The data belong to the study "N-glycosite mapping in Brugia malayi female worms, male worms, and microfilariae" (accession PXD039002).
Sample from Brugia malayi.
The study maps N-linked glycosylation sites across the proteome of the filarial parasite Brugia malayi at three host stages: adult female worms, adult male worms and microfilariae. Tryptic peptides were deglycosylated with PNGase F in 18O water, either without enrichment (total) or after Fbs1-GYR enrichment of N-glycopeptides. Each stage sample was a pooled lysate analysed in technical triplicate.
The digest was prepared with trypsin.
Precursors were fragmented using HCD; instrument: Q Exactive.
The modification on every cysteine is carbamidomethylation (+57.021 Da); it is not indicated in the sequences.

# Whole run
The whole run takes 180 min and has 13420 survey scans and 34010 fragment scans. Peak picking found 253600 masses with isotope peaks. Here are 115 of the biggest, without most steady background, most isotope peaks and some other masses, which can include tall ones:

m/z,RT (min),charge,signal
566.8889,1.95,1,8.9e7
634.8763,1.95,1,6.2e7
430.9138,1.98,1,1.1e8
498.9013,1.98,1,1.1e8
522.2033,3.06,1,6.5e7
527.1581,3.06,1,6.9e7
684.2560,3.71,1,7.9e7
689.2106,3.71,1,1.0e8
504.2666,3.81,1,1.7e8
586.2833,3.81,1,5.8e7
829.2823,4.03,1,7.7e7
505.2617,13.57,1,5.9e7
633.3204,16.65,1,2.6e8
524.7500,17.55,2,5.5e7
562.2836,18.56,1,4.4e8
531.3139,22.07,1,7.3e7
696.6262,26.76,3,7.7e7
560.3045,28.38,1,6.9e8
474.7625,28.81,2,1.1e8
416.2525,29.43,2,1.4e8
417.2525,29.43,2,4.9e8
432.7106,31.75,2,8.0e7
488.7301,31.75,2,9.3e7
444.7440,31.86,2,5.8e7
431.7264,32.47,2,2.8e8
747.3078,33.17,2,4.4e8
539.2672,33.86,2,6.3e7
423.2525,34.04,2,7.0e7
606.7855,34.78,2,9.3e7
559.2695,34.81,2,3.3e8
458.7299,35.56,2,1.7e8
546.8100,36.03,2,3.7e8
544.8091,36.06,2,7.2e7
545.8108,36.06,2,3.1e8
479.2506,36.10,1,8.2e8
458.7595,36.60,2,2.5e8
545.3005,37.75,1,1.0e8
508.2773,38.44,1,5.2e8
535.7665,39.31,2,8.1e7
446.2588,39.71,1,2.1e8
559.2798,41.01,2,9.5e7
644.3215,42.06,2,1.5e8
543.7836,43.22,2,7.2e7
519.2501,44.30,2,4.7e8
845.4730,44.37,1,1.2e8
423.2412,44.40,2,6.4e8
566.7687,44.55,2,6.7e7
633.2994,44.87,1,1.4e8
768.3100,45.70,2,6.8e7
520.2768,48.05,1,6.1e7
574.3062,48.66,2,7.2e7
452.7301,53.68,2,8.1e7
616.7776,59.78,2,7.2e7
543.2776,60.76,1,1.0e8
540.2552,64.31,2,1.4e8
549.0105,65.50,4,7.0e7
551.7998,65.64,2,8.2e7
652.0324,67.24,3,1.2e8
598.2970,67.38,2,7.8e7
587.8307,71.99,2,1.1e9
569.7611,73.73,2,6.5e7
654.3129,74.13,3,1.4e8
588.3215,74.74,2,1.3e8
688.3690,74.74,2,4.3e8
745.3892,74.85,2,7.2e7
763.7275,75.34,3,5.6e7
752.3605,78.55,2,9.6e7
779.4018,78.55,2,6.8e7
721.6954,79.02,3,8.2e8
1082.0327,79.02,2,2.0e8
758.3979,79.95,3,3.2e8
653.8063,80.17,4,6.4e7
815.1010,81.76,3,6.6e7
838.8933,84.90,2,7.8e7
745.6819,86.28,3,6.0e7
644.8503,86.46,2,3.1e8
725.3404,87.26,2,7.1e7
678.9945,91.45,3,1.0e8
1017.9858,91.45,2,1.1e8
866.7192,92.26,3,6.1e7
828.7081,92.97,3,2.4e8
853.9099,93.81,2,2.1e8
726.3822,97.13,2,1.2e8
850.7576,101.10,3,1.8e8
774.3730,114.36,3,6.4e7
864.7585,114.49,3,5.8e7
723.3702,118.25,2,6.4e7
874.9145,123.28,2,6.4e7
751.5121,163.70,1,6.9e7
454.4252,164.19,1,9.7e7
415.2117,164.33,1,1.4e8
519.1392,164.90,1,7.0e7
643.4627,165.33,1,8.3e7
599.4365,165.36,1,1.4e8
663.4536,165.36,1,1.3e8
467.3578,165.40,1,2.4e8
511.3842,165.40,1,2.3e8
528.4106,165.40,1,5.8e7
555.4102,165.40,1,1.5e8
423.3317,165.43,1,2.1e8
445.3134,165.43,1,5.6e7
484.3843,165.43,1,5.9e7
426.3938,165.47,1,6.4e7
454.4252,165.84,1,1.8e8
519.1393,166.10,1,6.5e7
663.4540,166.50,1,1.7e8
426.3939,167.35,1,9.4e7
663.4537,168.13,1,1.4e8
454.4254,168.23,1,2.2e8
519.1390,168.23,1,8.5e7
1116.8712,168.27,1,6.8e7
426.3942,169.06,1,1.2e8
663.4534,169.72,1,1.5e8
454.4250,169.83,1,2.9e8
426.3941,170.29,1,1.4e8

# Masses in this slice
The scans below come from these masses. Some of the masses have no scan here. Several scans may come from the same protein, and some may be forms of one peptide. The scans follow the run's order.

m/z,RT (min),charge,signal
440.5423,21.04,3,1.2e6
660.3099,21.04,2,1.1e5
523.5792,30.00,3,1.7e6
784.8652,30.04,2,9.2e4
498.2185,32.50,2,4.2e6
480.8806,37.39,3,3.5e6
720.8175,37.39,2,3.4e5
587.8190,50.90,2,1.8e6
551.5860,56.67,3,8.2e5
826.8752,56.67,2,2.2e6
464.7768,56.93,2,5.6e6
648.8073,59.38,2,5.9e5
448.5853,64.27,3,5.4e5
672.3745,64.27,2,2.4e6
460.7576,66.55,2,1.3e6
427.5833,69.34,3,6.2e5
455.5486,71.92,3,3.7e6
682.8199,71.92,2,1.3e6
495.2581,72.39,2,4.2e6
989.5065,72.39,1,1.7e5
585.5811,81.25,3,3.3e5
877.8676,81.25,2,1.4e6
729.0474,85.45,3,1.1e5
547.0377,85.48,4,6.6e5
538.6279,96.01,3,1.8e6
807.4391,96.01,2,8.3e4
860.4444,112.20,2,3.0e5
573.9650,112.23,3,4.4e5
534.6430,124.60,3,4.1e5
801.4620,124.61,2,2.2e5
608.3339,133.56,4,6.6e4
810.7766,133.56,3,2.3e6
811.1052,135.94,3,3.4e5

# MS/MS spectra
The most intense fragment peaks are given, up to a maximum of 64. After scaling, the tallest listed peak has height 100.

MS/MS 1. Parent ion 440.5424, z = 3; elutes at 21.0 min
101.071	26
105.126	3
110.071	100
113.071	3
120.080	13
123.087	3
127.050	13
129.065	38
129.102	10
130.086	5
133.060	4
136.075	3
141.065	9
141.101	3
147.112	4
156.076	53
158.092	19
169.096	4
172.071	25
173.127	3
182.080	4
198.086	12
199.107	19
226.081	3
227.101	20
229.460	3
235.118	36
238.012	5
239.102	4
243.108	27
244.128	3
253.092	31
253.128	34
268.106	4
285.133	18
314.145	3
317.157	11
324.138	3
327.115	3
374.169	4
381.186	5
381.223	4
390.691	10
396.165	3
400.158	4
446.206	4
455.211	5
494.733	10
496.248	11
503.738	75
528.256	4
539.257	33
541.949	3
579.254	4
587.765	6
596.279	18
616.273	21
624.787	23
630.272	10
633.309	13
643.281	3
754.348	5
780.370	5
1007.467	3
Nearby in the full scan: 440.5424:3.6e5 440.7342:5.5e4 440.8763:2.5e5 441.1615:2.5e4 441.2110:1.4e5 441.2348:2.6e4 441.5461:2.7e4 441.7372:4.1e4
Best match: AGNAPEFHDKPH, probability 99%
Source protein: Bm5067, isoform b (Bm5067, A0A1I9G323)
Peak assignments:
mz,ion
101.071,a2
110.071,imm(H)
120.080,imm(F)
129.065,b2
141.101,int. AP-CO
156.076,y1
169.096,int. AP
172.071,int. GN
199.107,int. PE-CO
226.081,b3-NH3
227.101,int. PE
235.118,y2-H2O
243.108,b3
244.128,int. DK
253.092,int. HD
253.128,y2
285.133,int. FH
314.145,b4
317.157,y5^2
374.169,int. PEF
381.186,int. HDK
381.223,y3
390.691,y6^2
400.158,int. FHD
446.206,y7-H2O^2
455.211,y7^2
494.733,y8-H2O^2
496.248,y4
503.738,y8^2
528.256,int. FHDK
539.257,y9^2
587.765,y10-NH3^2
596.279,y10^2
624.787,y11^2
633.309,y5
754.348,int. PEFHDK
780.370,y6

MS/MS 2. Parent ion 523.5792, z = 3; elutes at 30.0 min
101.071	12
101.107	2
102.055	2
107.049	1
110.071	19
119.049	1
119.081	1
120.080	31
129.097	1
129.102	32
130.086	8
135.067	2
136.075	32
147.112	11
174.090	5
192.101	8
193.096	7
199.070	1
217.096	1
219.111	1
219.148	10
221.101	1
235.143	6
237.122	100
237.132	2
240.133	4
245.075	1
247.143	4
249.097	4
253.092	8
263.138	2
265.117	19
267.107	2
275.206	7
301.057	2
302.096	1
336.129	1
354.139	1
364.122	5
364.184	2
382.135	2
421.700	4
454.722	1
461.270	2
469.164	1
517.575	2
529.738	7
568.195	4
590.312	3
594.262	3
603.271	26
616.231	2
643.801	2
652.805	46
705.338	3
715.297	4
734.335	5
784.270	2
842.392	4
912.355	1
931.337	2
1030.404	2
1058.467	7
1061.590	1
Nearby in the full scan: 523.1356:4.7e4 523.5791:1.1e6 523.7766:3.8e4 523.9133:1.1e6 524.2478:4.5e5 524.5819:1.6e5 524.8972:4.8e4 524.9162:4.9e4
Best match: TYVFSEHDEGEKK, probability 99%
Source protein: Bm5067, isoform b (Bm5067, A0A1I9G323)
Peak assignments:
mz,ion
101.107,imm(K)
102.055,imm(E)
110.071,imm(H)
120.080,imm(F)
129.102,y1-H2O
130.086,y1-NH3
136.075,imm(Y)
147.112,y1
219.148,int. VF-CO
235.143,int. YV-CO
237.122,a2
245.075,int. DE
247.143,int. VF
249.097,int. EH-H2O
253.092,int. HD
263.138,int. YV
265.117,b2
267.107,int. EH
275.206,y2
302.096,int. DEG
336.129,int. SEH-H2O
354.139,int. SEH
364.122,int. EHD-H2O
364.184,b3
382.135,int. EHD
421.700,y7^2
461.270,y4
469.164,int. SEHD
517.575,p-H2O^3
529.738,y9^2
590.312,y5
594.262,y10-H2O^2
603.271,y10^2
643.801,y11-H2O^2
652.805,y11^2
705.338,y6
734.335,y12^2
842.392,y7
1058.467,y9

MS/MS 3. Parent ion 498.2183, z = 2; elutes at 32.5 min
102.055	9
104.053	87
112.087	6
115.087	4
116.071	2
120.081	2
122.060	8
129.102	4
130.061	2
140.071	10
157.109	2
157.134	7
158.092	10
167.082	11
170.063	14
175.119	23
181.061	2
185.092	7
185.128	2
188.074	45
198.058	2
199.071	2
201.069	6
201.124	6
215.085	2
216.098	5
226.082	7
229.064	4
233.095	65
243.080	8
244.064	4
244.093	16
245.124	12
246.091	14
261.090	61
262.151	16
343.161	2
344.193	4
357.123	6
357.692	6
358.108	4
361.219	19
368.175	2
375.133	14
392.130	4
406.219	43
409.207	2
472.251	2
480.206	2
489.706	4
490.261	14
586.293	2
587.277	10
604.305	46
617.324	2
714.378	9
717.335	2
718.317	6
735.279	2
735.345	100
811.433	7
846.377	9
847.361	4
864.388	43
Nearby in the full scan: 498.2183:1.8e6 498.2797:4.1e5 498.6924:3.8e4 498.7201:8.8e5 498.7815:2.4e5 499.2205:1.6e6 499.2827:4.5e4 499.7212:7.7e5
Best match: MEMNEVSR, probability 99%
Source protein: Major intrinsic protein (Bma-aqp-3, A0A4E9F0Z6)
Peak assignments:
mz,ion
102.055,imm(E)
104.053,imm(M)
112.087,imm(R-NH3)
157.109,y1-H2O
158.092,y1-NH3
175.119,y1
216.098,int. NE-CO
226.082,int. NE-H2O
233.095,a2
243.080,b2-H2O
244.093,int. NE
245.124,y2-NH3
246.091,int. MN
261.090,b2
262.151,y2
343.161,int. NEV
344.193,y3-NH3
357.123,int. EMN-H2O
361.219,y3
368.175,y6^2
375.133,int. EMN
392.130,b3
472.251,y4-H2O
489.706,p-NH3^2
490.261,y4
586.293,y5-H2O
587.277,y5-NH3
604.305,y5
717.335,y6-H2O
718.317,y6-NH3
735.345,y6
846.377,y7-H2O
847.361,y7-NH3
864.388,y7

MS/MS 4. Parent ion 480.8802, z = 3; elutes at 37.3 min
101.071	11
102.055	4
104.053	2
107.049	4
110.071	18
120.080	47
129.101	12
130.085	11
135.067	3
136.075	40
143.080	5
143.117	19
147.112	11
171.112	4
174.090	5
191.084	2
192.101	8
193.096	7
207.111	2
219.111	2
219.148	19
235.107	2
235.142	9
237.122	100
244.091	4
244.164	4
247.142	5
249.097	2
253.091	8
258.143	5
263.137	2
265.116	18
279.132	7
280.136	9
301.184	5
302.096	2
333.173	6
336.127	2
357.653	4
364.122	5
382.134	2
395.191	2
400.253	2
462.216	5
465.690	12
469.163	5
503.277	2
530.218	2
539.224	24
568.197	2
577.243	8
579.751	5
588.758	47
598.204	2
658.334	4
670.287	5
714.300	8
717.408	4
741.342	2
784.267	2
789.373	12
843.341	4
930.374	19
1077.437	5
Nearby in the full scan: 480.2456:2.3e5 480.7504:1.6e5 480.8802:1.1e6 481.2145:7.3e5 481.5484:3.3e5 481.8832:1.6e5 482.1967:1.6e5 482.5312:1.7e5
Against scan 2, this peptide measures about 128.10 Da lighter. Shared peaks include that scan's b2 and y1. Moved by the same mass, divided by the ion's charge: that scan's y4 to 333.173 (y3 here), y5 to 462.216 (y4 here), y6 to 577.243 (y5 here), y7 to 714.300 (y6 here), y7^2 to 357.653 (y6^2 here).
Best match: TYVFSEHDEGEK, probability 99%
Source protein: Bm5067, isoform b (Bm5067, A0A1I9G323)
Peak assignments:
mz,ion
102.055,imm(E)
110.071,imm(H)
120.080,imm(F)
129.101,y1-H2O
130.085,y1-NH3
136.075,imm(Y)
147.112,y1
207.111,int. FS-CO
219.148,int. VF-CO
235.107,int. FS
235.142,int. YV-CO
237.122,a2
247.142,int. VF
253.091,int. HD
258.143,y2-H2O
263.137,int. YV
265.116,b2
302.096,int. DEG
333.173,y3
357.653,y6^2
364.122,int. EHD-H2O
382.134,int. EHD
462.216,y4
465.690,y8^2
469.163,int. SEHD
530.218,y9-H2O^2
539.224,y9^2
577.243,y5
579.751,y10-H2O^2
588.758,y10^2
670.287,y11^2
714.300,y6
843.341,y7
930.374,y8
1077.437,y9

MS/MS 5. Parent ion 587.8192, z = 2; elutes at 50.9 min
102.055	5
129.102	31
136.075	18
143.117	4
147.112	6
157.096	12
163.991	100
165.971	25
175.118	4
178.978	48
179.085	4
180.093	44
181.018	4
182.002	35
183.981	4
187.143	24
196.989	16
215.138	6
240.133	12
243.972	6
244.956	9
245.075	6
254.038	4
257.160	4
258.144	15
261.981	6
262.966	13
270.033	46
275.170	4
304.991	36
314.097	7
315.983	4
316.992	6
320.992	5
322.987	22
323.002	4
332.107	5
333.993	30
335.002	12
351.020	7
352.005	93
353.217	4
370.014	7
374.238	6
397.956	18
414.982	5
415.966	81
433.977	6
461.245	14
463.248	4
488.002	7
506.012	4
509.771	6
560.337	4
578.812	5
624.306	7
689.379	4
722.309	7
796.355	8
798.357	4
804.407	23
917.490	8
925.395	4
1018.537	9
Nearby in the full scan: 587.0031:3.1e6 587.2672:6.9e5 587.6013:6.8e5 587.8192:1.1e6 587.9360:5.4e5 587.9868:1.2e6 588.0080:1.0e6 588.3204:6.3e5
Best match: GVTLDESVVQK, probability 99%
Source protein: Pyruvate dehydrogenase E1 component subunit alpha (bma-pdha-1.2, A0A0I9N8T4)
Peak assignments:
mz,ion
102.055,imm(E)
129.102,a2
147.112,y1
157.096,b2
240.133,b3-H2O
257.160,y2-H2O
258.144,b3
275.170,y2
353.217,b4-H2O
374.238,y3
509.771,y9^2
560.337,y5
578.812,p-H2O^2
689.379,y6
804.407,y7
917.490,y8
1018.537,y9

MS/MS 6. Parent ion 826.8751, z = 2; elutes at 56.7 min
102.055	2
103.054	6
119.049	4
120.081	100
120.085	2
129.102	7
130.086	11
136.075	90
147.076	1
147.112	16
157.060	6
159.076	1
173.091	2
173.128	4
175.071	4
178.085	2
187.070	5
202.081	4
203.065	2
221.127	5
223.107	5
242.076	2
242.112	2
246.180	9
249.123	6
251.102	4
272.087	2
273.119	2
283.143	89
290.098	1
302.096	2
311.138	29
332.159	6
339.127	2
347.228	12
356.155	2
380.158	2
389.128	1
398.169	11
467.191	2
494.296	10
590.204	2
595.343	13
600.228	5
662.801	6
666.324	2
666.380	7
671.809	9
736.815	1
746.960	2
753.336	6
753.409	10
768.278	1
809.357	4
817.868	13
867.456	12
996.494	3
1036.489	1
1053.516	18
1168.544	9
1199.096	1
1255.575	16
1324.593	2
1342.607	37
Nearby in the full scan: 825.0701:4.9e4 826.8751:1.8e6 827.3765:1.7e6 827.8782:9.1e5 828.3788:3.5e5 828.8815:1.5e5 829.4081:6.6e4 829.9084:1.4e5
Best match: FYSSDGENSATFTVK, probability 99%
Source protein: Bm5067, isoform b (Bm5067, A0A1I9G323)
Peak assignments:
mz,ion
102.055,imm(E)
120.081,imm(F)
129.102,y1-H2O
130.086,y1-NH3
136.075,imm(Y)
147.076,int. SS-CO
147.112,y1
157.060,int. SS-H2O
159.076,int. SA
173.091,int. AT
175.071,int. SS
187.070,int. GE
202.081,int. NS
203.065,int. SD
221.127,int. TF-CO
223.107,int. YS-CO
246.180,y2
249.123,int. TF
251.102,int. YS
272.087,int. SSD-H2O
273.119,int. NSA
283.143,a2
290.098,int. SSD
302.096,int. DGE
311.138,b2
347.228,y3
380.158,b3-H2O
389.128,int. SDGE
398.169,b3
467.191,b4-H2O
494.296,y4
595.343,y5
600.228,b5
662.801,y13-H2O^2
666.380,y6
671.809,y13^2
753.336,y14^2
753.409,y7
768.278,b7-H2O
817.868,p-H2O^2
867.456,y8
996.494,y9
1036.489,y10-NH3
1053.516,y10
1168.544,y11
1255.575,y12
1324.593,y13-H2O
1342.607,y13

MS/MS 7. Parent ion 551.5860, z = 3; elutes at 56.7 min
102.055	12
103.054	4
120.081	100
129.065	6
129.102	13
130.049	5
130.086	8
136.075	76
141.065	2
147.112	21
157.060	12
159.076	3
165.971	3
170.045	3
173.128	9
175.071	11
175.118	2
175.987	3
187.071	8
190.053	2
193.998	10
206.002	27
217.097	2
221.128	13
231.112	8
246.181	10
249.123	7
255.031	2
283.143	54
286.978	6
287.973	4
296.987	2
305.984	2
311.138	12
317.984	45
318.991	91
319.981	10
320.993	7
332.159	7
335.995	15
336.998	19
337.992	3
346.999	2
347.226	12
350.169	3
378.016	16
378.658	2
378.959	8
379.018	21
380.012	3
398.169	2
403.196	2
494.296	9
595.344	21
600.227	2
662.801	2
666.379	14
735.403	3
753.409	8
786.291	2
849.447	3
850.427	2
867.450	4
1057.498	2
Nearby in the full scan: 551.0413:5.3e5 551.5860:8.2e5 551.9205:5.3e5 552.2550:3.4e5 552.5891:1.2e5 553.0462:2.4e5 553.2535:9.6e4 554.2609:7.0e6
Same neutral mass as scan 6, in a different charge state and at about the same time. The peaks in common include that scan's y1, y2, y3, y4, y5, y6, y7 and y8.
Best match: FYSSDGENSATFTVK, probability 99%
Source protein: Bm5067, isoform b (Bm5067, A0A1I9G323)
Peak assignments:
mz,ion
102.055,imm(E)
120.081,imm(F)
129.102,y1-H2O
130.086,y1-NH3
136.075,imm(Y)
141.065,int. SA-H2O
147.112,y1
157.060,int. SS-H2O
159.076,int. SA
175.071,int. SS
187.071,int. GE
221.128,int. TF-CO
231.112,int. TF-H2O
246.181,y2
249.123,int. TF
283.143,a2
311.138,b2
332.159,int. TFT-H2O
347.226,y3
350.169,int. TFT
398.169,b3
494.296,y4
595.344,y5
600.227,b5
662.801,y13-H2O^2
666.379,y6
735.403,y7-H2O
753.409,y7
786.291,b7
849.447,y8-H2O
850.427,y8-NH3
867.450,y8

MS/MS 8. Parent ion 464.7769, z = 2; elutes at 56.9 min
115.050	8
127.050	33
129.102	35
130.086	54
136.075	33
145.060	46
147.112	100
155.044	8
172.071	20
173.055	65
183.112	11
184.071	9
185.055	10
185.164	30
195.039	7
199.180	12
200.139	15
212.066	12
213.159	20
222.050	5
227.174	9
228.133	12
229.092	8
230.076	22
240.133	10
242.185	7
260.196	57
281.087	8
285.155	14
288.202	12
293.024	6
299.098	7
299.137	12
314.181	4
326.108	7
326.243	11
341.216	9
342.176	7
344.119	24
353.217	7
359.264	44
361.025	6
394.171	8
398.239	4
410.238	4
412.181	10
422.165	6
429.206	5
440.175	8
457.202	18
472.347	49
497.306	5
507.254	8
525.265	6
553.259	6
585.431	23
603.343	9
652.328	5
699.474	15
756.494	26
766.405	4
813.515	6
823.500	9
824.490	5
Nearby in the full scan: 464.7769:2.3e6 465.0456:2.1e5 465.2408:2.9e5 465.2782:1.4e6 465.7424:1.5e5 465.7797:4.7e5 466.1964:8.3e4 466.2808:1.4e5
Best match: DGGNIIVIK, probability 99%
Source protein: Bm5067, isoform b (Bm5067, A0A1I9G323)
Peak assignments:
mz,ion
115.050,int. GG
129.102,y1-H2O
130.086,y1-NH3
145.060,a2
147.112,y1
155.044,b2-H2O
172.071,int. GN
173.055,b2
185.164,int. IV-CO
199.180,int. II-CO
200.139,int. NI-CO
212.066,b3-H2O
213.159,int. IV
227.174,int. II
228.133,int. NI
229.092,int. GGN
230.076,b3
242.185,y2-H2O
260.196,y2
285.155,int. GNI
326.108,b4-H2O
326.243,int. IIV
341.216,int. NII
342.176,int. GGNI
344.119,b4
359.264,y3
398.239,int. GNII
429.206,a5
440.175,b5-NH3
457.202,b5
472.347,y4
553.259,b6-NH3
585.431,y5
652.328,b7-NH3
699.474,y6
756.494,y7
813.515,y8

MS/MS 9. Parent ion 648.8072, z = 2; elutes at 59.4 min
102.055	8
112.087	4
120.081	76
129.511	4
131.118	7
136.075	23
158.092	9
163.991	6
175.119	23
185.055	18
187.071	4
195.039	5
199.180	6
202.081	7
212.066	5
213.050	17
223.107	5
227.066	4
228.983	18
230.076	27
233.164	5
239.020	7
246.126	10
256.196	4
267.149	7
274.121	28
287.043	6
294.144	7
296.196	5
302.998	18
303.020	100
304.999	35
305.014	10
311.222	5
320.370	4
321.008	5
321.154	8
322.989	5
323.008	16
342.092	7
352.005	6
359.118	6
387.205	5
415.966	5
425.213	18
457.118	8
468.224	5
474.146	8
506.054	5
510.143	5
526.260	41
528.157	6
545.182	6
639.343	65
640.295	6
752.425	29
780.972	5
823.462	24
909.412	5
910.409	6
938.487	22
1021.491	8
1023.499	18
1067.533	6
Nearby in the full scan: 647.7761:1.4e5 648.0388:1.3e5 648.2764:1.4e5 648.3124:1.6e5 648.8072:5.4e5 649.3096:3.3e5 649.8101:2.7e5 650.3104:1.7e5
Best match: DNEDAIITSYR, probability 99%
Source protein: Pyruvate dehydrogenase E1 component subunit alpha (bma-pdha-1.2, A0A0I9N8T4)
Peak assignments:
mz,ion
102.055,imm(E)
112.087,imm(R-NH3)
136.075,imm(Y)
158.092,y1-NH3
175.119,y1
187.071,int. DA
202.081,a2
212.066,b2-H2O
213.050,b2-NH3
230.076,b2
321.154,y2-NH3
342.092,b3-NH3
359.118,b3
425.213,y3
457.118,b4-NH3
474.146,b4
526.260,y4
528.157,b5-NH3
545.182,b5
639.343,y5
640.295,p-NH3^2
752.425,y6
823.462,y7
938.487,y8
1067.533,y9

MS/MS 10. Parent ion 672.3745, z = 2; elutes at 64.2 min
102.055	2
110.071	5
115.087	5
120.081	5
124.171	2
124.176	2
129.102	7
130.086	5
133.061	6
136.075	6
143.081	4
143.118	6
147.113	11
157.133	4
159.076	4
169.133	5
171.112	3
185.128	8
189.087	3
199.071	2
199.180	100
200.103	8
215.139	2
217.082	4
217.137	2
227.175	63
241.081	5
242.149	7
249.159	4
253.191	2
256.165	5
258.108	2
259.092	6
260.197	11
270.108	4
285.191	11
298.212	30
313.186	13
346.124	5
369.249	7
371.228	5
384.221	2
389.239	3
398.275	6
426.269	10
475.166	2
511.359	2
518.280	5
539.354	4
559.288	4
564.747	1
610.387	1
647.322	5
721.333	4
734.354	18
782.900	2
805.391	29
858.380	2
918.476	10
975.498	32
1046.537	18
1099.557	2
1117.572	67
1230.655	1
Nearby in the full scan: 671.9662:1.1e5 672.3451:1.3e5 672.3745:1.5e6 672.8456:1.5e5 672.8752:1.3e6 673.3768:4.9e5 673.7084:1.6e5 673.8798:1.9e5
Best match: IIAAGLASEEELK, probability 99%
Source protein: Pyruvate dehydrogenase E1 component subunit alpha (bma-pdha-1.2, A0A0I9N8T4)
Peak assignments:
mz,ion
102.055,imm(E)
115.087,int. AA-CO
129.102,y1-H2O
130.086,y1-NH3
143.081,int. AA
143.118,int. GL-CO
147.113,y1
157.133,int. IA-CO
159.076,int. AS
171.112,int. GL
185.128,int. IA
189.087,int. SE-CO
199.071,int. SE-H2O
199.180,a2
200.103,int. AAG
217.082,int. SE
227.175,b2
241.081,int. EE-H2O
242.149,int. AGL
256.165,int. IAA
259.092,int. EE
260.197,y2
298.212,b3
313.186,int. IAAG
346.124,int. SEE
369.249,b4
371.228,y3-H2O
389.239,y3
398.275,a5
426.269,b5
475.166,int. SEEE
511.359,a6
518.280,y4
539.354,b6
559.288,y11^2
610.387,b7
647.322,y5
734.354,y6
805.391,y7
918.476,y8
975.498,y9
1046.537,y10
1099.557,y11-H2O
1117.572,y11
1230.655,y12

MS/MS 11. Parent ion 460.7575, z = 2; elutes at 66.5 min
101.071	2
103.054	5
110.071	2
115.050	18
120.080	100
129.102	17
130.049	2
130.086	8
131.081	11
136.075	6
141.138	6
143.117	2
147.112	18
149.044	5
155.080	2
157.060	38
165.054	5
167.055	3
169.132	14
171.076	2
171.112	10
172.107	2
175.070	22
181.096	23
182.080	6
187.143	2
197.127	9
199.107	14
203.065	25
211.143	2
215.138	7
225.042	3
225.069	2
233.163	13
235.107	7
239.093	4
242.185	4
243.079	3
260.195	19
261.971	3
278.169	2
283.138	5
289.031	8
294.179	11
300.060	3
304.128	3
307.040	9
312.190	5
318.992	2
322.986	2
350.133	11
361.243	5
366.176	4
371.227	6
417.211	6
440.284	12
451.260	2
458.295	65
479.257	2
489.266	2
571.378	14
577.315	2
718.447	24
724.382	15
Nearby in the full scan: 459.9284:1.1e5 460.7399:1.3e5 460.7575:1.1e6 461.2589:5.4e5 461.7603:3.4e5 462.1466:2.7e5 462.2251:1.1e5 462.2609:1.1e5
Best match: SDLFPTIK, probability 90%
Peak assignments:
mz,ion
120.080,imm(F)
129.102,y1-H2O
130.086,y1-NH3
147.112,y1
171.112,int. PT-CO
175.070,a2
181.096,int. PT-H2O
187.143,int. TI-CO
197.127,int. TI-H2O
199.107,int. PT
203.065,b2
215.138,int. TI
242.185,y2-H2O
260.195,y2
294.179,y5-H2O^2
312.190,int. PTI
361.243,y3
440.284,y4-H2O
458.295,y4
718.447,y6

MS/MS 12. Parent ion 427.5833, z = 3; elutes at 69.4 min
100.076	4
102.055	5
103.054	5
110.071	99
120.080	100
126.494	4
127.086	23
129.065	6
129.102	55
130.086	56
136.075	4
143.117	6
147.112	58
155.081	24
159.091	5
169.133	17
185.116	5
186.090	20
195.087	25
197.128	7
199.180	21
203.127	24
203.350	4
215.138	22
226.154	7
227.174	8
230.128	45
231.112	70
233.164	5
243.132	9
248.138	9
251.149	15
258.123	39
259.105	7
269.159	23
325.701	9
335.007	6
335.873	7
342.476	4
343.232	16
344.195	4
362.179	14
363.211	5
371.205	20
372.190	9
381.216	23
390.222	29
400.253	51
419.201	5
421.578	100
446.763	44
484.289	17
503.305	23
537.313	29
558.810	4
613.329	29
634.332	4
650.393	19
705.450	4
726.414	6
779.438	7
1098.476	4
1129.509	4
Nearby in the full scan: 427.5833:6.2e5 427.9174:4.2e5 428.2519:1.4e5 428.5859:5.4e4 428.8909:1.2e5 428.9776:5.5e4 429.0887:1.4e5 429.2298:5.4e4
Best match: QFLLEIHGPVK, probability 99%
Source protein: Bm5067, isoform b (Bm5067, A0A1I9G323)
Peak assignments:
mz,ion
102.055,imm(E)
110.071,imm(H)
120.080,imm(F)
127.086,int. GP-CO
129.102,y1-H2O
130.086,y1-NH3
147.112,y1
155.081,int. GP
169.133,int. PV-CO
195.087,int. HG
197.128,int. PV
199.180,int. LL-CO
215.138,int. LE-CO
227.174,int. LL
243.132,int. LE
248.138,a2
251.149,int. IH
258.123,b2-H2O
259.105,b2-NH3
269.159,y5^2
325.701,y6^2
335.873,y9^3
343.232,y3
371.205,b3-H2O
372.190,b3-NH3
381.216,y7-H2O^2
390.222,y7^2
400.253,y4
421.578,p-H2O^3
446.763,y8^2
484.289,b4-H2O
503.305,y9^2
537.313,y5
558.810,b10-H2O^2
613.329,b5-H2O
650.393,y6
726.414,b6-H2O
779.438,y7

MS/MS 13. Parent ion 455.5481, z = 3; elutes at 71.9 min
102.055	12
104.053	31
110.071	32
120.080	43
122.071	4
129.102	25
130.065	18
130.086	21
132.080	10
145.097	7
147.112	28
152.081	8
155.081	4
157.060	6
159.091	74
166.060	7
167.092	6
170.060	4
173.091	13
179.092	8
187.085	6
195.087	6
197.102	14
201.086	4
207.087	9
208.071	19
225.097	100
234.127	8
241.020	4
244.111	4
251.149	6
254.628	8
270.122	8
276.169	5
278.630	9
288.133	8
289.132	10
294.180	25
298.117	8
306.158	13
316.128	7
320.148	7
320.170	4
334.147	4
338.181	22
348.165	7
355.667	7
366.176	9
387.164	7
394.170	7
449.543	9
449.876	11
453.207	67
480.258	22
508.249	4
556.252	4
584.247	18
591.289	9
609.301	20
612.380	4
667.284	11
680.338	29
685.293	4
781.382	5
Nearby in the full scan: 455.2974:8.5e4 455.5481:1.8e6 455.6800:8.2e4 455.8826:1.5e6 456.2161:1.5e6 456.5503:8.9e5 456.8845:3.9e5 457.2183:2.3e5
Best match: SHLDMTAEWFK, probability 99%
Source protein: Bm5067, isoform b (Bm5067, A0A1I9G323)
Peak assignments:
mz,ion
102.055,imm(E)
104.053,imm(M)
110.071,imm(H)
120.080,imm(F)
129.102,y1-H2O
130.086,y1-NH3
145.097,int. TA-CO
147.112,y1
155.081,int. TA-H2O
159.091,imm(W)
173.091,int. TA
197.102,a2
201.086,int. AE
207.087,b2-H2O
225.097,b2
251.149,int. HL
276.169,y2-H2O
288.133,int. EW-CO
294.180,y2
298.117,int. EW-H2O
316.128,int. EW
320.170,b3-H2O
334.147,b6-H2O^2
338.181,b3
366.176,int. HLD
387.164,int. AEW
449.543,p-H2O^3
449.876,p-H2O^3 isotope
453.207,b4
480.258,y3
556.252,a5
584.247,b5
591.289,y4-H2O
609.301,y4
667.284,b6-H2O
680.338,y5
685.293,b6
781.382,y6

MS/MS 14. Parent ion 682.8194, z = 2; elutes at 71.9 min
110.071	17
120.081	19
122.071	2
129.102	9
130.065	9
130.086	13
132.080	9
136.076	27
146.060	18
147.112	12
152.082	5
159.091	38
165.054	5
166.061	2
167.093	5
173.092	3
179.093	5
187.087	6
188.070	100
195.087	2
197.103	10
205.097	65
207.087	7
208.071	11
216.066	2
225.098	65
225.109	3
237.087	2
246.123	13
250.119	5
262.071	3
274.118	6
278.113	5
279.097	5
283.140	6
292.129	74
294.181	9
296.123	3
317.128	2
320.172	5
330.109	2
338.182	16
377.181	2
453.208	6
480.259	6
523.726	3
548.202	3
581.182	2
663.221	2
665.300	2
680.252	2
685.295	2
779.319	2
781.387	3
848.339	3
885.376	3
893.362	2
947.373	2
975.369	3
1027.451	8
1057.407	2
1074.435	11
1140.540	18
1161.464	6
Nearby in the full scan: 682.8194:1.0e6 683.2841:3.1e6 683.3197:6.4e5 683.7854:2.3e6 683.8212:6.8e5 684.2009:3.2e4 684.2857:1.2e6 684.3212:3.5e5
Same neutral mass as scan 13, at another charge and at about the same time. Recurring here: that scan's b2, b3, b4, b6, y1, y2, y3 and y6.
Best match: SHLDMTAEWFK, probability 99%
Source protein: Bm5067, isoform b (Bm5067, A0A1I9G323)
Peak assignments:
mz,ion
110.071,imm(H)
120.081,imm(F)
129.102,y1-H2O
130.086,y1-NH3
147.112,y1
159.091,imm(W)
197.103,a2
207.087,b2-H2O
225.098,b2
294.181,y2
320.172,b3-H2O
338.182,b3
453.208,b4
480.259,y3
685.295,b6
781.387,y6
885.376,b8
1027.451,y8
1140.540,y9

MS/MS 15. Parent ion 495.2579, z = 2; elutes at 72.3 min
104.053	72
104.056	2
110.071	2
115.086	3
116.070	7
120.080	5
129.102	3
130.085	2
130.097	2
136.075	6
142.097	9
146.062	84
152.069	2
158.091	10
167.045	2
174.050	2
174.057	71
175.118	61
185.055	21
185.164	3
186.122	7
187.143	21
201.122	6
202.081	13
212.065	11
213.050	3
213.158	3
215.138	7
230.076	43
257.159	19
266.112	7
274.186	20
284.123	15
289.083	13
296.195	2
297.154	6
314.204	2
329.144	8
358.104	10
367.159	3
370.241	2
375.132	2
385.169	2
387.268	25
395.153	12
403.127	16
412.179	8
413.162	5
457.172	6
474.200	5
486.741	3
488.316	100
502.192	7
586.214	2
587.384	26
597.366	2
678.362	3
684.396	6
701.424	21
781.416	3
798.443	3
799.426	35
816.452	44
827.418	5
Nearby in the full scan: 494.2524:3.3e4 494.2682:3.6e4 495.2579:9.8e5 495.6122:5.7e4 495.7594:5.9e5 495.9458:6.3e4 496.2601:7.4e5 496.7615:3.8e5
Best match: (+42.01)-MDNVTIVR, probability 99%
Source protein: Major intrinsic protein (Bma-aqp-3, A0A4E9F0Z6)
Peak assignments:
mz,ion
104.053,imm(M)
146.062,a1
158.091,y1-NH3
174.057,b1
175.118,y1
185.164,int. IV-CO
187.143,int. TI-CO
201.122,int. VT
202.081,int. DN-CO
213.158,int. IV
215.138,int. TI
230.076,int. DN
257.159,y2-NH3
274.186,y2
289.083,b2
296.195,int. VTI-H2O
314.204,int. VTI
329.144,int. DNV
370.241,y3-NH3
375.132,a3
387.268,y3
403.127,b3
474.200,a4
486.741,p-NH3^2
488.316,y4
502.192,b4
586.214,b5-NH3
587.384,y5
684.396,y6-NH3
701.424,y6
798.443,y7-H2O
799.426,y7-NH3
816.452,y7

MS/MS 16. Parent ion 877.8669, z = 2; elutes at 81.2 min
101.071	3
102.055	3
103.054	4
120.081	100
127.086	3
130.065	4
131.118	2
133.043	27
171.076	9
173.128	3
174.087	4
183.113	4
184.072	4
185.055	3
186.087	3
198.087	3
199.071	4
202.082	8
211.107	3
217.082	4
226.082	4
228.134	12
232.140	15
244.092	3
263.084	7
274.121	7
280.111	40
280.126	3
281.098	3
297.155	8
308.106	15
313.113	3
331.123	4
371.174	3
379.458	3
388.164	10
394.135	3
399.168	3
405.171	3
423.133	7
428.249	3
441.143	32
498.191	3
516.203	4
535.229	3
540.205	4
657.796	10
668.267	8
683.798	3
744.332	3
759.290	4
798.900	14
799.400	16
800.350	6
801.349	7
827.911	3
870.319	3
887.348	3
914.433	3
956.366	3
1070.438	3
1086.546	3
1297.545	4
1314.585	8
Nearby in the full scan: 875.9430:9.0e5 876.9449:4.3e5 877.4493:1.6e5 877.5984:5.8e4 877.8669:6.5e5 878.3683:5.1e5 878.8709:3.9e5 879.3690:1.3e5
Best match: NSEGQNEQSLNLCFD, probability 99%
Source protein: Bm5067, isoform b (Bm5067, A0A1I9G323)
Peak assignments:
mz,ion
101.071,imm(Q)
102.055,imm(E)
120.081,imm(F)
133.043,imm(C(cam))
174.087,a2
184.072,b2-H2O
185.055,b2-NH3
186.087,int. GQ
199.071,int. SE-H2O
202.082,b2
217.082,int. SE
226.082,int. NE-H2O
228.134,int. LN
244.092,int. NE
274.121,int. LC
280.111,int. CF-CO
308.106,int. CF
313.113,b3-H2O
331.123,b3
388.164,int. NLC
423.133,y3-H2O
428.249,int. SLNL
441.143,y3
498.191,b5-H2O
516.203,b5
535.229,int. NLCF
668.267,y5
759.290,b7
870.319,b8-NH3
887.348,b8
956.366,b9-H2O
1070.438,b10-NH3
1297.545,b12-NH3
1314.585,b12

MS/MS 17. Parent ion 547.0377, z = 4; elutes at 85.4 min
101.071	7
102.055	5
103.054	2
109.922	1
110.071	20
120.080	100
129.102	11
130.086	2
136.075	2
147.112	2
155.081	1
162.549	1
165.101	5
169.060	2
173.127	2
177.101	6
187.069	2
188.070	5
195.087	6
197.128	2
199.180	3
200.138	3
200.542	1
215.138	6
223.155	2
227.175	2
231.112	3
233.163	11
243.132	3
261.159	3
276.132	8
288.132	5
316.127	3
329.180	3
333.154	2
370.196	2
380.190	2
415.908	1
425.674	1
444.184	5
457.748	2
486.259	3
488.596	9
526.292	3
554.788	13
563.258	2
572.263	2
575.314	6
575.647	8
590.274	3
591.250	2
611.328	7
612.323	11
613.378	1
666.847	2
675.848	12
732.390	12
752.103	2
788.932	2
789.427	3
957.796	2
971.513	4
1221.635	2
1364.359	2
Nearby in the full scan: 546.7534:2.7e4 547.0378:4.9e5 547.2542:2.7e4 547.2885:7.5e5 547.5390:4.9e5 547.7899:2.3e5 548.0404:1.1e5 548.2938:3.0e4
Best match: EGFQFLLEIHGPVKEDQAK, probability 99%
Source protein: Bm5067, isoform b (Bm5067, A0A1I9G323)
Peak assignments:
mz,ion
101.071,imm(Q)
102.055,a1
110.071,imm(H)
120.080,imm(F)
129.102,y1-H2O
130.086,y1-NH3
147.112,y1
155.081,int. GP
169.060,b2-H2O
187.069,b2
195.087,int. HG
197.128,int. PV
199.180,int. LL-CO
200.138,y2-H2O
215.138,int. LE-CO
227.175,int. LL
233.163,int. FL-CO
243.132,int. LE
261.159,int. FL
276.132,int. FQ
316.127,b3-H2O
329.180,y3-NH3
333.154,int. GFQ
370.196,y10^3
380.190,int. EIH
444.184,b4-H2O
457.748,y8^2
486.259,y9^2
488.596,y13^3
526.292,y14^3
554.788,y10^2
572.263,y5-H2O
575.314,y15^3
575.647,y15^3 isotope
590.274,y5
591.250,b5-H2O
611.328,y11^2
666.847,y12-H2O^2
675.848,y12^2
732.390,y13^2
788.932,y14^2
789.427,b14-H2O^2
971.513,y9
1221.635,y11

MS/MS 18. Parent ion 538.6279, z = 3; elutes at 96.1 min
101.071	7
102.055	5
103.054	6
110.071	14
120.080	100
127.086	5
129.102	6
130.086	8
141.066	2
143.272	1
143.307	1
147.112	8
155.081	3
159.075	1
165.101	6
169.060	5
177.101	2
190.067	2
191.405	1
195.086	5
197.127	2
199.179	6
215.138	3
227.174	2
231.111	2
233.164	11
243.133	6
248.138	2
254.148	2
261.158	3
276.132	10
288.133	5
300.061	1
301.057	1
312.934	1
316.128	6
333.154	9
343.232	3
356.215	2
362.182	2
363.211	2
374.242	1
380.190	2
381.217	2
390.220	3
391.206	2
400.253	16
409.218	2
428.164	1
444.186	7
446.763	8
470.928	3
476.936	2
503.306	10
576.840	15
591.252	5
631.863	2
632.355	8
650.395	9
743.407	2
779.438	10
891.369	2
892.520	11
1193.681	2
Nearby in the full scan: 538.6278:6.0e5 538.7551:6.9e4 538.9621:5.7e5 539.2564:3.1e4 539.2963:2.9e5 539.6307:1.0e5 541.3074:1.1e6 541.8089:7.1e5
Compared with scan 12, this peptide measures about 333.13 Da heavier. Recurring here: scan 12's y1, y3, y4, y6, y7, y7^2, y8^2 and y9^2.
Best match: EGFQFLLEIHGPVK, probability 99%
Source protein: Bm5067, isoform b (Bm5067, A0A1I9G323)
Peak assignments:
mz,ion
101.071,imm(Q)
102.055,a1
110.071,imm(H)
120.080,imm(F)
127.086,int. GP-CO
129.102,y1-H2O
130.086,y1-NH3
147.112,y1
155.081,int. GP
159.075,a2
169.060,b2-H2O
195.086,int. HG
197.127,int. PV
199.179,int. LL-CO
215.138,int. LE-CO
227.174,int. LL
233.164,int. FL-CO
243.133,int. LE
248.138,int. FQ-CO
254.148,int. GPV
261.158,int. FL
276.132,int. FQ
316.128,b3-H2O
333.154,int. GFQ
343.232,y3
356.215,int. LLE
362.182,int. EIH-H2O
374.242,int. FLL
380.190,int. EIH
381.217,y7-H2O^2
390.220,y7^2
391.206,int. HGPV
400.253,y4
444.186,b4-H2O
446.763,y8^2
503.306,y9^2
576.840,y10^2
591.252,b5-H2O
631.863,y11-H2O^2
632.355,y11-NH3^2
650.395,y6
779.438,y7
892.520,y8

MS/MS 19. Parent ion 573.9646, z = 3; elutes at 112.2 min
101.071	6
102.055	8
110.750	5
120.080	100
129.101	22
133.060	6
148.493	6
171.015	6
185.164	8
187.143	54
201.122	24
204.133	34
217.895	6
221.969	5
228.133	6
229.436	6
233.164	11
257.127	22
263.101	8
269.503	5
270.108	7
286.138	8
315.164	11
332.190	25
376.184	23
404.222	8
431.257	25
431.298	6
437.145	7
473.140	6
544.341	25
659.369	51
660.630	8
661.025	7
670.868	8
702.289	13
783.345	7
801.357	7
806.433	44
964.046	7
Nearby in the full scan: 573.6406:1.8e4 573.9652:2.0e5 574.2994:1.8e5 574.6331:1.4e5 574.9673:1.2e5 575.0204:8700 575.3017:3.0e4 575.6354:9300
Best match: TLGDGEEVLFDIVQGK, probability 99%
Source protein: Bm4155 (Bm4155, A0A0H5RZM6)
Peak assignments:
mz,ion
101.071,imm(Q)
102.055,imm(E)
120.080,imm(F)
129.101,y1-H2O
187.143,a2
204.133,y2
228.133,int. VQ
263.101,int. FD
286.138,int. LGD
315.164,y3-NH3
332.190,y3
376.184,int. LFD
431.257,y4
544.341,y5
659.369,y6
702.289,b7
783.345,b8-H2O
801.357,b8
806.433,y7

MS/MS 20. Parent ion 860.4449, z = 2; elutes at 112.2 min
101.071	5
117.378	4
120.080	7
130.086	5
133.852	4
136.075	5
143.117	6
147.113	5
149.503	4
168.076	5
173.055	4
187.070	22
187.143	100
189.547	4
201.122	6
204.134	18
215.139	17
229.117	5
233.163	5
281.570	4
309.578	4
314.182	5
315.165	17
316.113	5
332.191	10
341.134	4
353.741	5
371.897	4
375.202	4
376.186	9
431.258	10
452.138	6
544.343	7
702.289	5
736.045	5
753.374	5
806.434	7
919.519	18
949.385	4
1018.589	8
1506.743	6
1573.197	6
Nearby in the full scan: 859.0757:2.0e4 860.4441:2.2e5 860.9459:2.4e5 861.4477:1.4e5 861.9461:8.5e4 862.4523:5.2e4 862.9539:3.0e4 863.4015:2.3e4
The same neutral mass as scan 19, in a different charge state and at about the same time. Shared peaks include that scan's b7, y2, y3, y4, y5 and y7.
Best match: TLGDGEEVLFDIVQGK, probability 99%
Source protein: Bm4155 (Bm4155, A0A0H5RZM6)
Peak assignments:
mz,ion
101.071,imm(Q)
120.080,imm(F)
130.086,y1-NH3
147.113,y1
173.055,int. GD
187.070,int. GE
187.143,a2
201.122,int. EV-CO
204.134,y2
215.139,b2
229.117,int. EV
314.182,y3-H2O
315.165,y3-NH3
316.113,int. GEE
332.191,y3
376.186,int. LFD
431.258,y4
544.343,y5
702.289,b7
753.374,y14^2
806.434,y7
919.519,y8
1018.589,y9

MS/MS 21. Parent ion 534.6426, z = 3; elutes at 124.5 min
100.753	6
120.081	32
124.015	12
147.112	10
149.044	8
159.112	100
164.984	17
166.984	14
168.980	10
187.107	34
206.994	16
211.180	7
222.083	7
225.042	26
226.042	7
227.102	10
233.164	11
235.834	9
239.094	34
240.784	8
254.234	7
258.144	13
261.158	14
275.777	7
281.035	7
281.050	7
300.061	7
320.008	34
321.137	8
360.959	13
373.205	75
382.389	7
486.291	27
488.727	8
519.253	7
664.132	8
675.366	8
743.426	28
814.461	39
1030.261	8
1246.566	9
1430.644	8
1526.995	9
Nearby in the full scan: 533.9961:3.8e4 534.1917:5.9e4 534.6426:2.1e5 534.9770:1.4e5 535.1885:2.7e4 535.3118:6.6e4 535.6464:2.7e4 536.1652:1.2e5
Best match: SVFLEVIASGLLPEK, probability 99%
Source protein: Bm5067, isoform b (Bm5067, A0A1I9G323)
Peak assignments:
mz,ion
120.081,imm(F)
147.112,y1
159.112,a2
187.107,b2
227.102,int. PE
233.164,int. FL-CO
258.144,y2-H2O
261.158,int. FL
373.205,y3
486.291,y4
675.366,b6
743.426,y7
814.461,y8

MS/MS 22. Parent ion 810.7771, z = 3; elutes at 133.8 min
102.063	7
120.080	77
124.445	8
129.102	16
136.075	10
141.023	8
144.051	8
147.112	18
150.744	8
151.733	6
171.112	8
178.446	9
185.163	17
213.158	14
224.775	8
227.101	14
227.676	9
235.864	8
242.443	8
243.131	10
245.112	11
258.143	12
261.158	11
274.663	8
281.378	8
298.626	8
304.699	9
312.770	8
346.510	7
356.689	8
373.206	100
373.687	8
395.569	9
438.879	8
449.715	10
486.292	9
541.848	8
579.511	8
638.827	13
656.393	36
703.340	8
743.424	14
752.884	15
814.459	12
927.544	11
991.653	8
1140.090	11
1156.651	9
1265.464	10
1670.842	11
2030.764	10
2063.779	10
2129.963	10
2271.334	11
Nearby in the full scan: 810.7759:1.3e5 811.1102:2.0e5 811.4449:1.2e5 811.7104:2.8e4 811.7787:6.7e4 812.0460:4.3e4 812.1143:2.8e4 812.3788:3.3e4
Compared with scan 21, the neutral mass is about 828.40 Da heavier. The peaks in common include that scan's y1, y3, y4, y7 and y8.
Best match: IVQDSATNSVFLEVIASGLLPEK, probability 90%
Source protein: Bm5067, isoform b (Bm5067, A0A1I9G323)
Peak assignments:
mz,ion
120.080,imm(F)
129.102,y1-H2O
147.112,y1
171.112,int. GL
185.163,a2
213.158,b2
227.101,int. PE
243.131,int. LE
258.143,y2-H2O
261.158,int. FL
373.206,y3
486.292,y4
656.393,y6
743.424,y7
814.459,y8
927.544,y9
1670.842,b16-NH3

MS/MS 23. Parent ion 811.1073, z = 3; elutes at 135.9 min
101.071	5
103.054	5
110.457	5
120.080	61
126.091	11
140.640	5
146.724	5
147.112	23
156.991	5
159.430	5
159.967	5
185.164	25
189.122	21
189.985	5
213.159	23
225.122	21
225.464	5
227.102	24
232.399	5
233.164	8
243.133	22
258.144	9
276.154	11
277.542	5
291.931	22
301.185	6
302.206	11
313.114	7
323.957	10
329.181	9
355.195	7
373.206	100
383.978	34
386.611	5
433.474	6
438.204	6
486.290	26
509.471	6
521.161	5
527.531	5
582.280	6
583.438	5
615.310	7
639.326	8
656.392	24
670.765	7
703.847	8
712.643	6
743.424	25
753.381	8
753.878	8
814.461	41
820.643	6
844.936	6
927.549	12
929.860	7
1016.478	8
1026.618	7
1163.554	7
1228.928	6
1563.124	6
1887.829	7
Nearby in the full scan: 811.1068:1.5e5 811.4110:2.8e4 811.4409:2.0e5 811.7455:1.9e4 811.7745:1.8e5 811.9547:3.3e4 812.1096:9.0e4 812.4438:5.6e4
Relative to scan 22, this peptide measures about 0.99 Da heavier. Recurring here: that scan's b2, y1, y3, y4, y6, y7, y8 and y9.
Best match: IVQDSATN(+0.98)SVFLEVIASGLLPEK, probability 85% / IVQ(+0.98)DSATNSVFLEVIASGLLPEK, probability 10%
Too few site-determining ions to place the modification firmly.
Source protein: Bm5067, isoform b (Bm5067, A0A1I9G323)
Peak assignments, assuming the first:
mz,ion
101.071,imm(Q)
120.080,imm(F)
147.112,y1
185.164,a2
213.159,b2
225.122,int. LE-H2O
227.102,int. PE
243.133,int. LE
258.144,y2-H2O
276.154,y2
329.181,int. IASG
355.195,y3-H2O
373.206,y3
486.290,y4
656.392,y6
743.424,y7
814.461,y8
927.549,y9
1016.478,b10
1026.618,y10
1163.554,b11

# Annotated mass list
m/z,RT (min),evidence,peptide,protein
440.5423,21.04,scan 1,AGNAPEFHDKPH,"Bm5067, isoform b (A0A1I9G323)"
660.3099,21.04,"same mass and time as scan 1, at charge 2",AGNAPEFHDKPH,"Bm5067, isoform b (A0A1I9G323)"
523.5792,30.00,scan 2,TYVFSEHDEGEKK,"Bm5067, isoform b (A0A1I9G323)"
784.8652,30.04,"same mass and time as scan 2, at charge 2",TYVFSEHDEGEKK,"Bm5067, isoform b (A0A1I9G323)"
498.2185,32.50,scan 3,MEMNEVSR,Bma-aqp-3
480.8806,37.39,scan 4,TYVFSEHDEGEK,"Bm5067, isoform b (A0A1I9G323)"
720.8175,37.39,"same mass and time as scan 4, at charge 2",TYVFSEHDEGEK,"Bm5067, isoform b (A0A1I9G323)"
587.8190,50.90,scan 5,GVTLDESVVQK,bma-pdha-1.2
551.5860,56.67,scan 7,FYSSDGENSATFTVK,"Bm5067, isoform b (A0A1I9G323)"
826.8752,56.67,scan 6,FYSSDGENSATFTVK,"Bm5067, isoform b (A0A1I9G323)"
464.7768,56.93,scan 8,DGGNIIVIK,"Bm5067, isoform b (A0A1I9G323)"
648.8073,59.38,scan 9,DNEDAIITSYR,bma-pdha-1.2
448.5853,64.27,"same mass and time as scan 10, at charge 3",IIAAGLASEEELK,bma-pdha-1.2
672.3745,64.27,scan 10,IIAAGLASEEELK,bma-pdha-1.2
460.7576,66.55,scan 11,SDLFPTIK,-
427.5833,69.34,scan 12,QFLLEIHGPVK,"Bm5067, isoform b (A0A1I9G323)"
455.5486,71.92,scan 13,SHLDMTAEWFK,"Bm5067, isoform b (A0A1I9G323)"
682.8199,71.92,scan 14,SHLDMTAEWFK,"Bm5067, isoform b (A0A1I9G323)"
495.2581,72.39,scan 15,(+42.01)-MDNVTIVR,Bma-aqp-3
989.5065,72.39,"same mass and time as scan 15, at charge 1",(+42.01)-MDNVTIVR,Bma-aqp-3
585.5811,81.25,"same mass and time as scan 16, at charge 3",NSEGQNEQSLNLCFD,"Bm5067, isoform b (A0A1I9G323)"
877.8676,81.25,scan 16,NSEGQNEQSLNLCFD,"Bm5067, isoform b (A0A1I9G323)"
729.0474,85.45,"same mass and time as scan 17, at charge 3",EGFQFLLEIHGPVKEDQAK,"Bm5067, isoform b (A0A1I9G323)"
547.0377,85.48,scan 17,EGFQFLLEIHGPVKEDQAK,"Bm5067, isoform b (A0A1I9G323)"
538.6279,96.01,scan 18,EGFQFLLEIHGPVK,"Bm5067, isoform b (A0A1I9G323)"
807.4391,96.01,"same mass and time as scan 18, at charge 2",EGFQFLLEIHGPVK,"Bm5067, isoform b (A0A1I9G323)"
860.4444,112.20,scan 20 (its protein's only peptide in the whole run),TLGDGEEVLFDIVQGK,Bm4155 (A0A0H5RZM6) (rests on one peptide)
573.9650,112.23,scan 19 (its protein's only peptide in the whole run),TLGDGEEVLFDIVQGK,Bm4155 (A0A0H5RZM6) (rests on one peptide)
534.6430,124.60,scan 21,SVFLEVIASGLLPEK,"Bm5067, isoform b (A0A1I9G323)"
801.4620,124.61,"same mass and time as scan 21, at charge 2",SVFLEVIASGLLPEK,"Bm5067, isoform b (A0A1I9G323)"
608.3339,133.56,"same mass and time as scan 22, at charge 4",IVQDSATNSVFLEVIASGLLPEK,"Bm5067, isoform b (A0A1I9G323)"
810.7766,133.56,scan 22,IVQDSATNSVFLEVIASGLLPEK,"Bm5067, isoform b (A0A1I9G323)"
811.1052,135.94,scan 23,IVQDSATN(+0.98)SVFLEVIASGLLPEK (site uncertain),"Bm5067, isoform b (A0A1I9G323)"

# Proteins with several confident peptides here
- Scans 1, 2, 4, 6, 7, 8, 12, 13, 14, 16, 17, 18, 21, 22 and 23: 12 peptides of Bm5067, isoform b (Bm5067, A0A1I9G323). These scans cover residues 30-52, 67-79, 101-127, 132-140, 145-155, 178-196 and 203-217 of its 217 residues.
- Scans 3 and 15: 2 peptides of Major intrinsic protein (Bma-aqp-3, A0A4E9F0Z6). These scans cover residues 1-8 and 276-283 of its 295 residues.
- Scans 5, 9 and 10: 3 peptides of Pyruvate dehydrogenase E1 component subunit alpha (bma-pdha-1.2, A0A0I9N8T4). These scans cover residues 108-118, 323-335 and 378-388 of its 403 residues.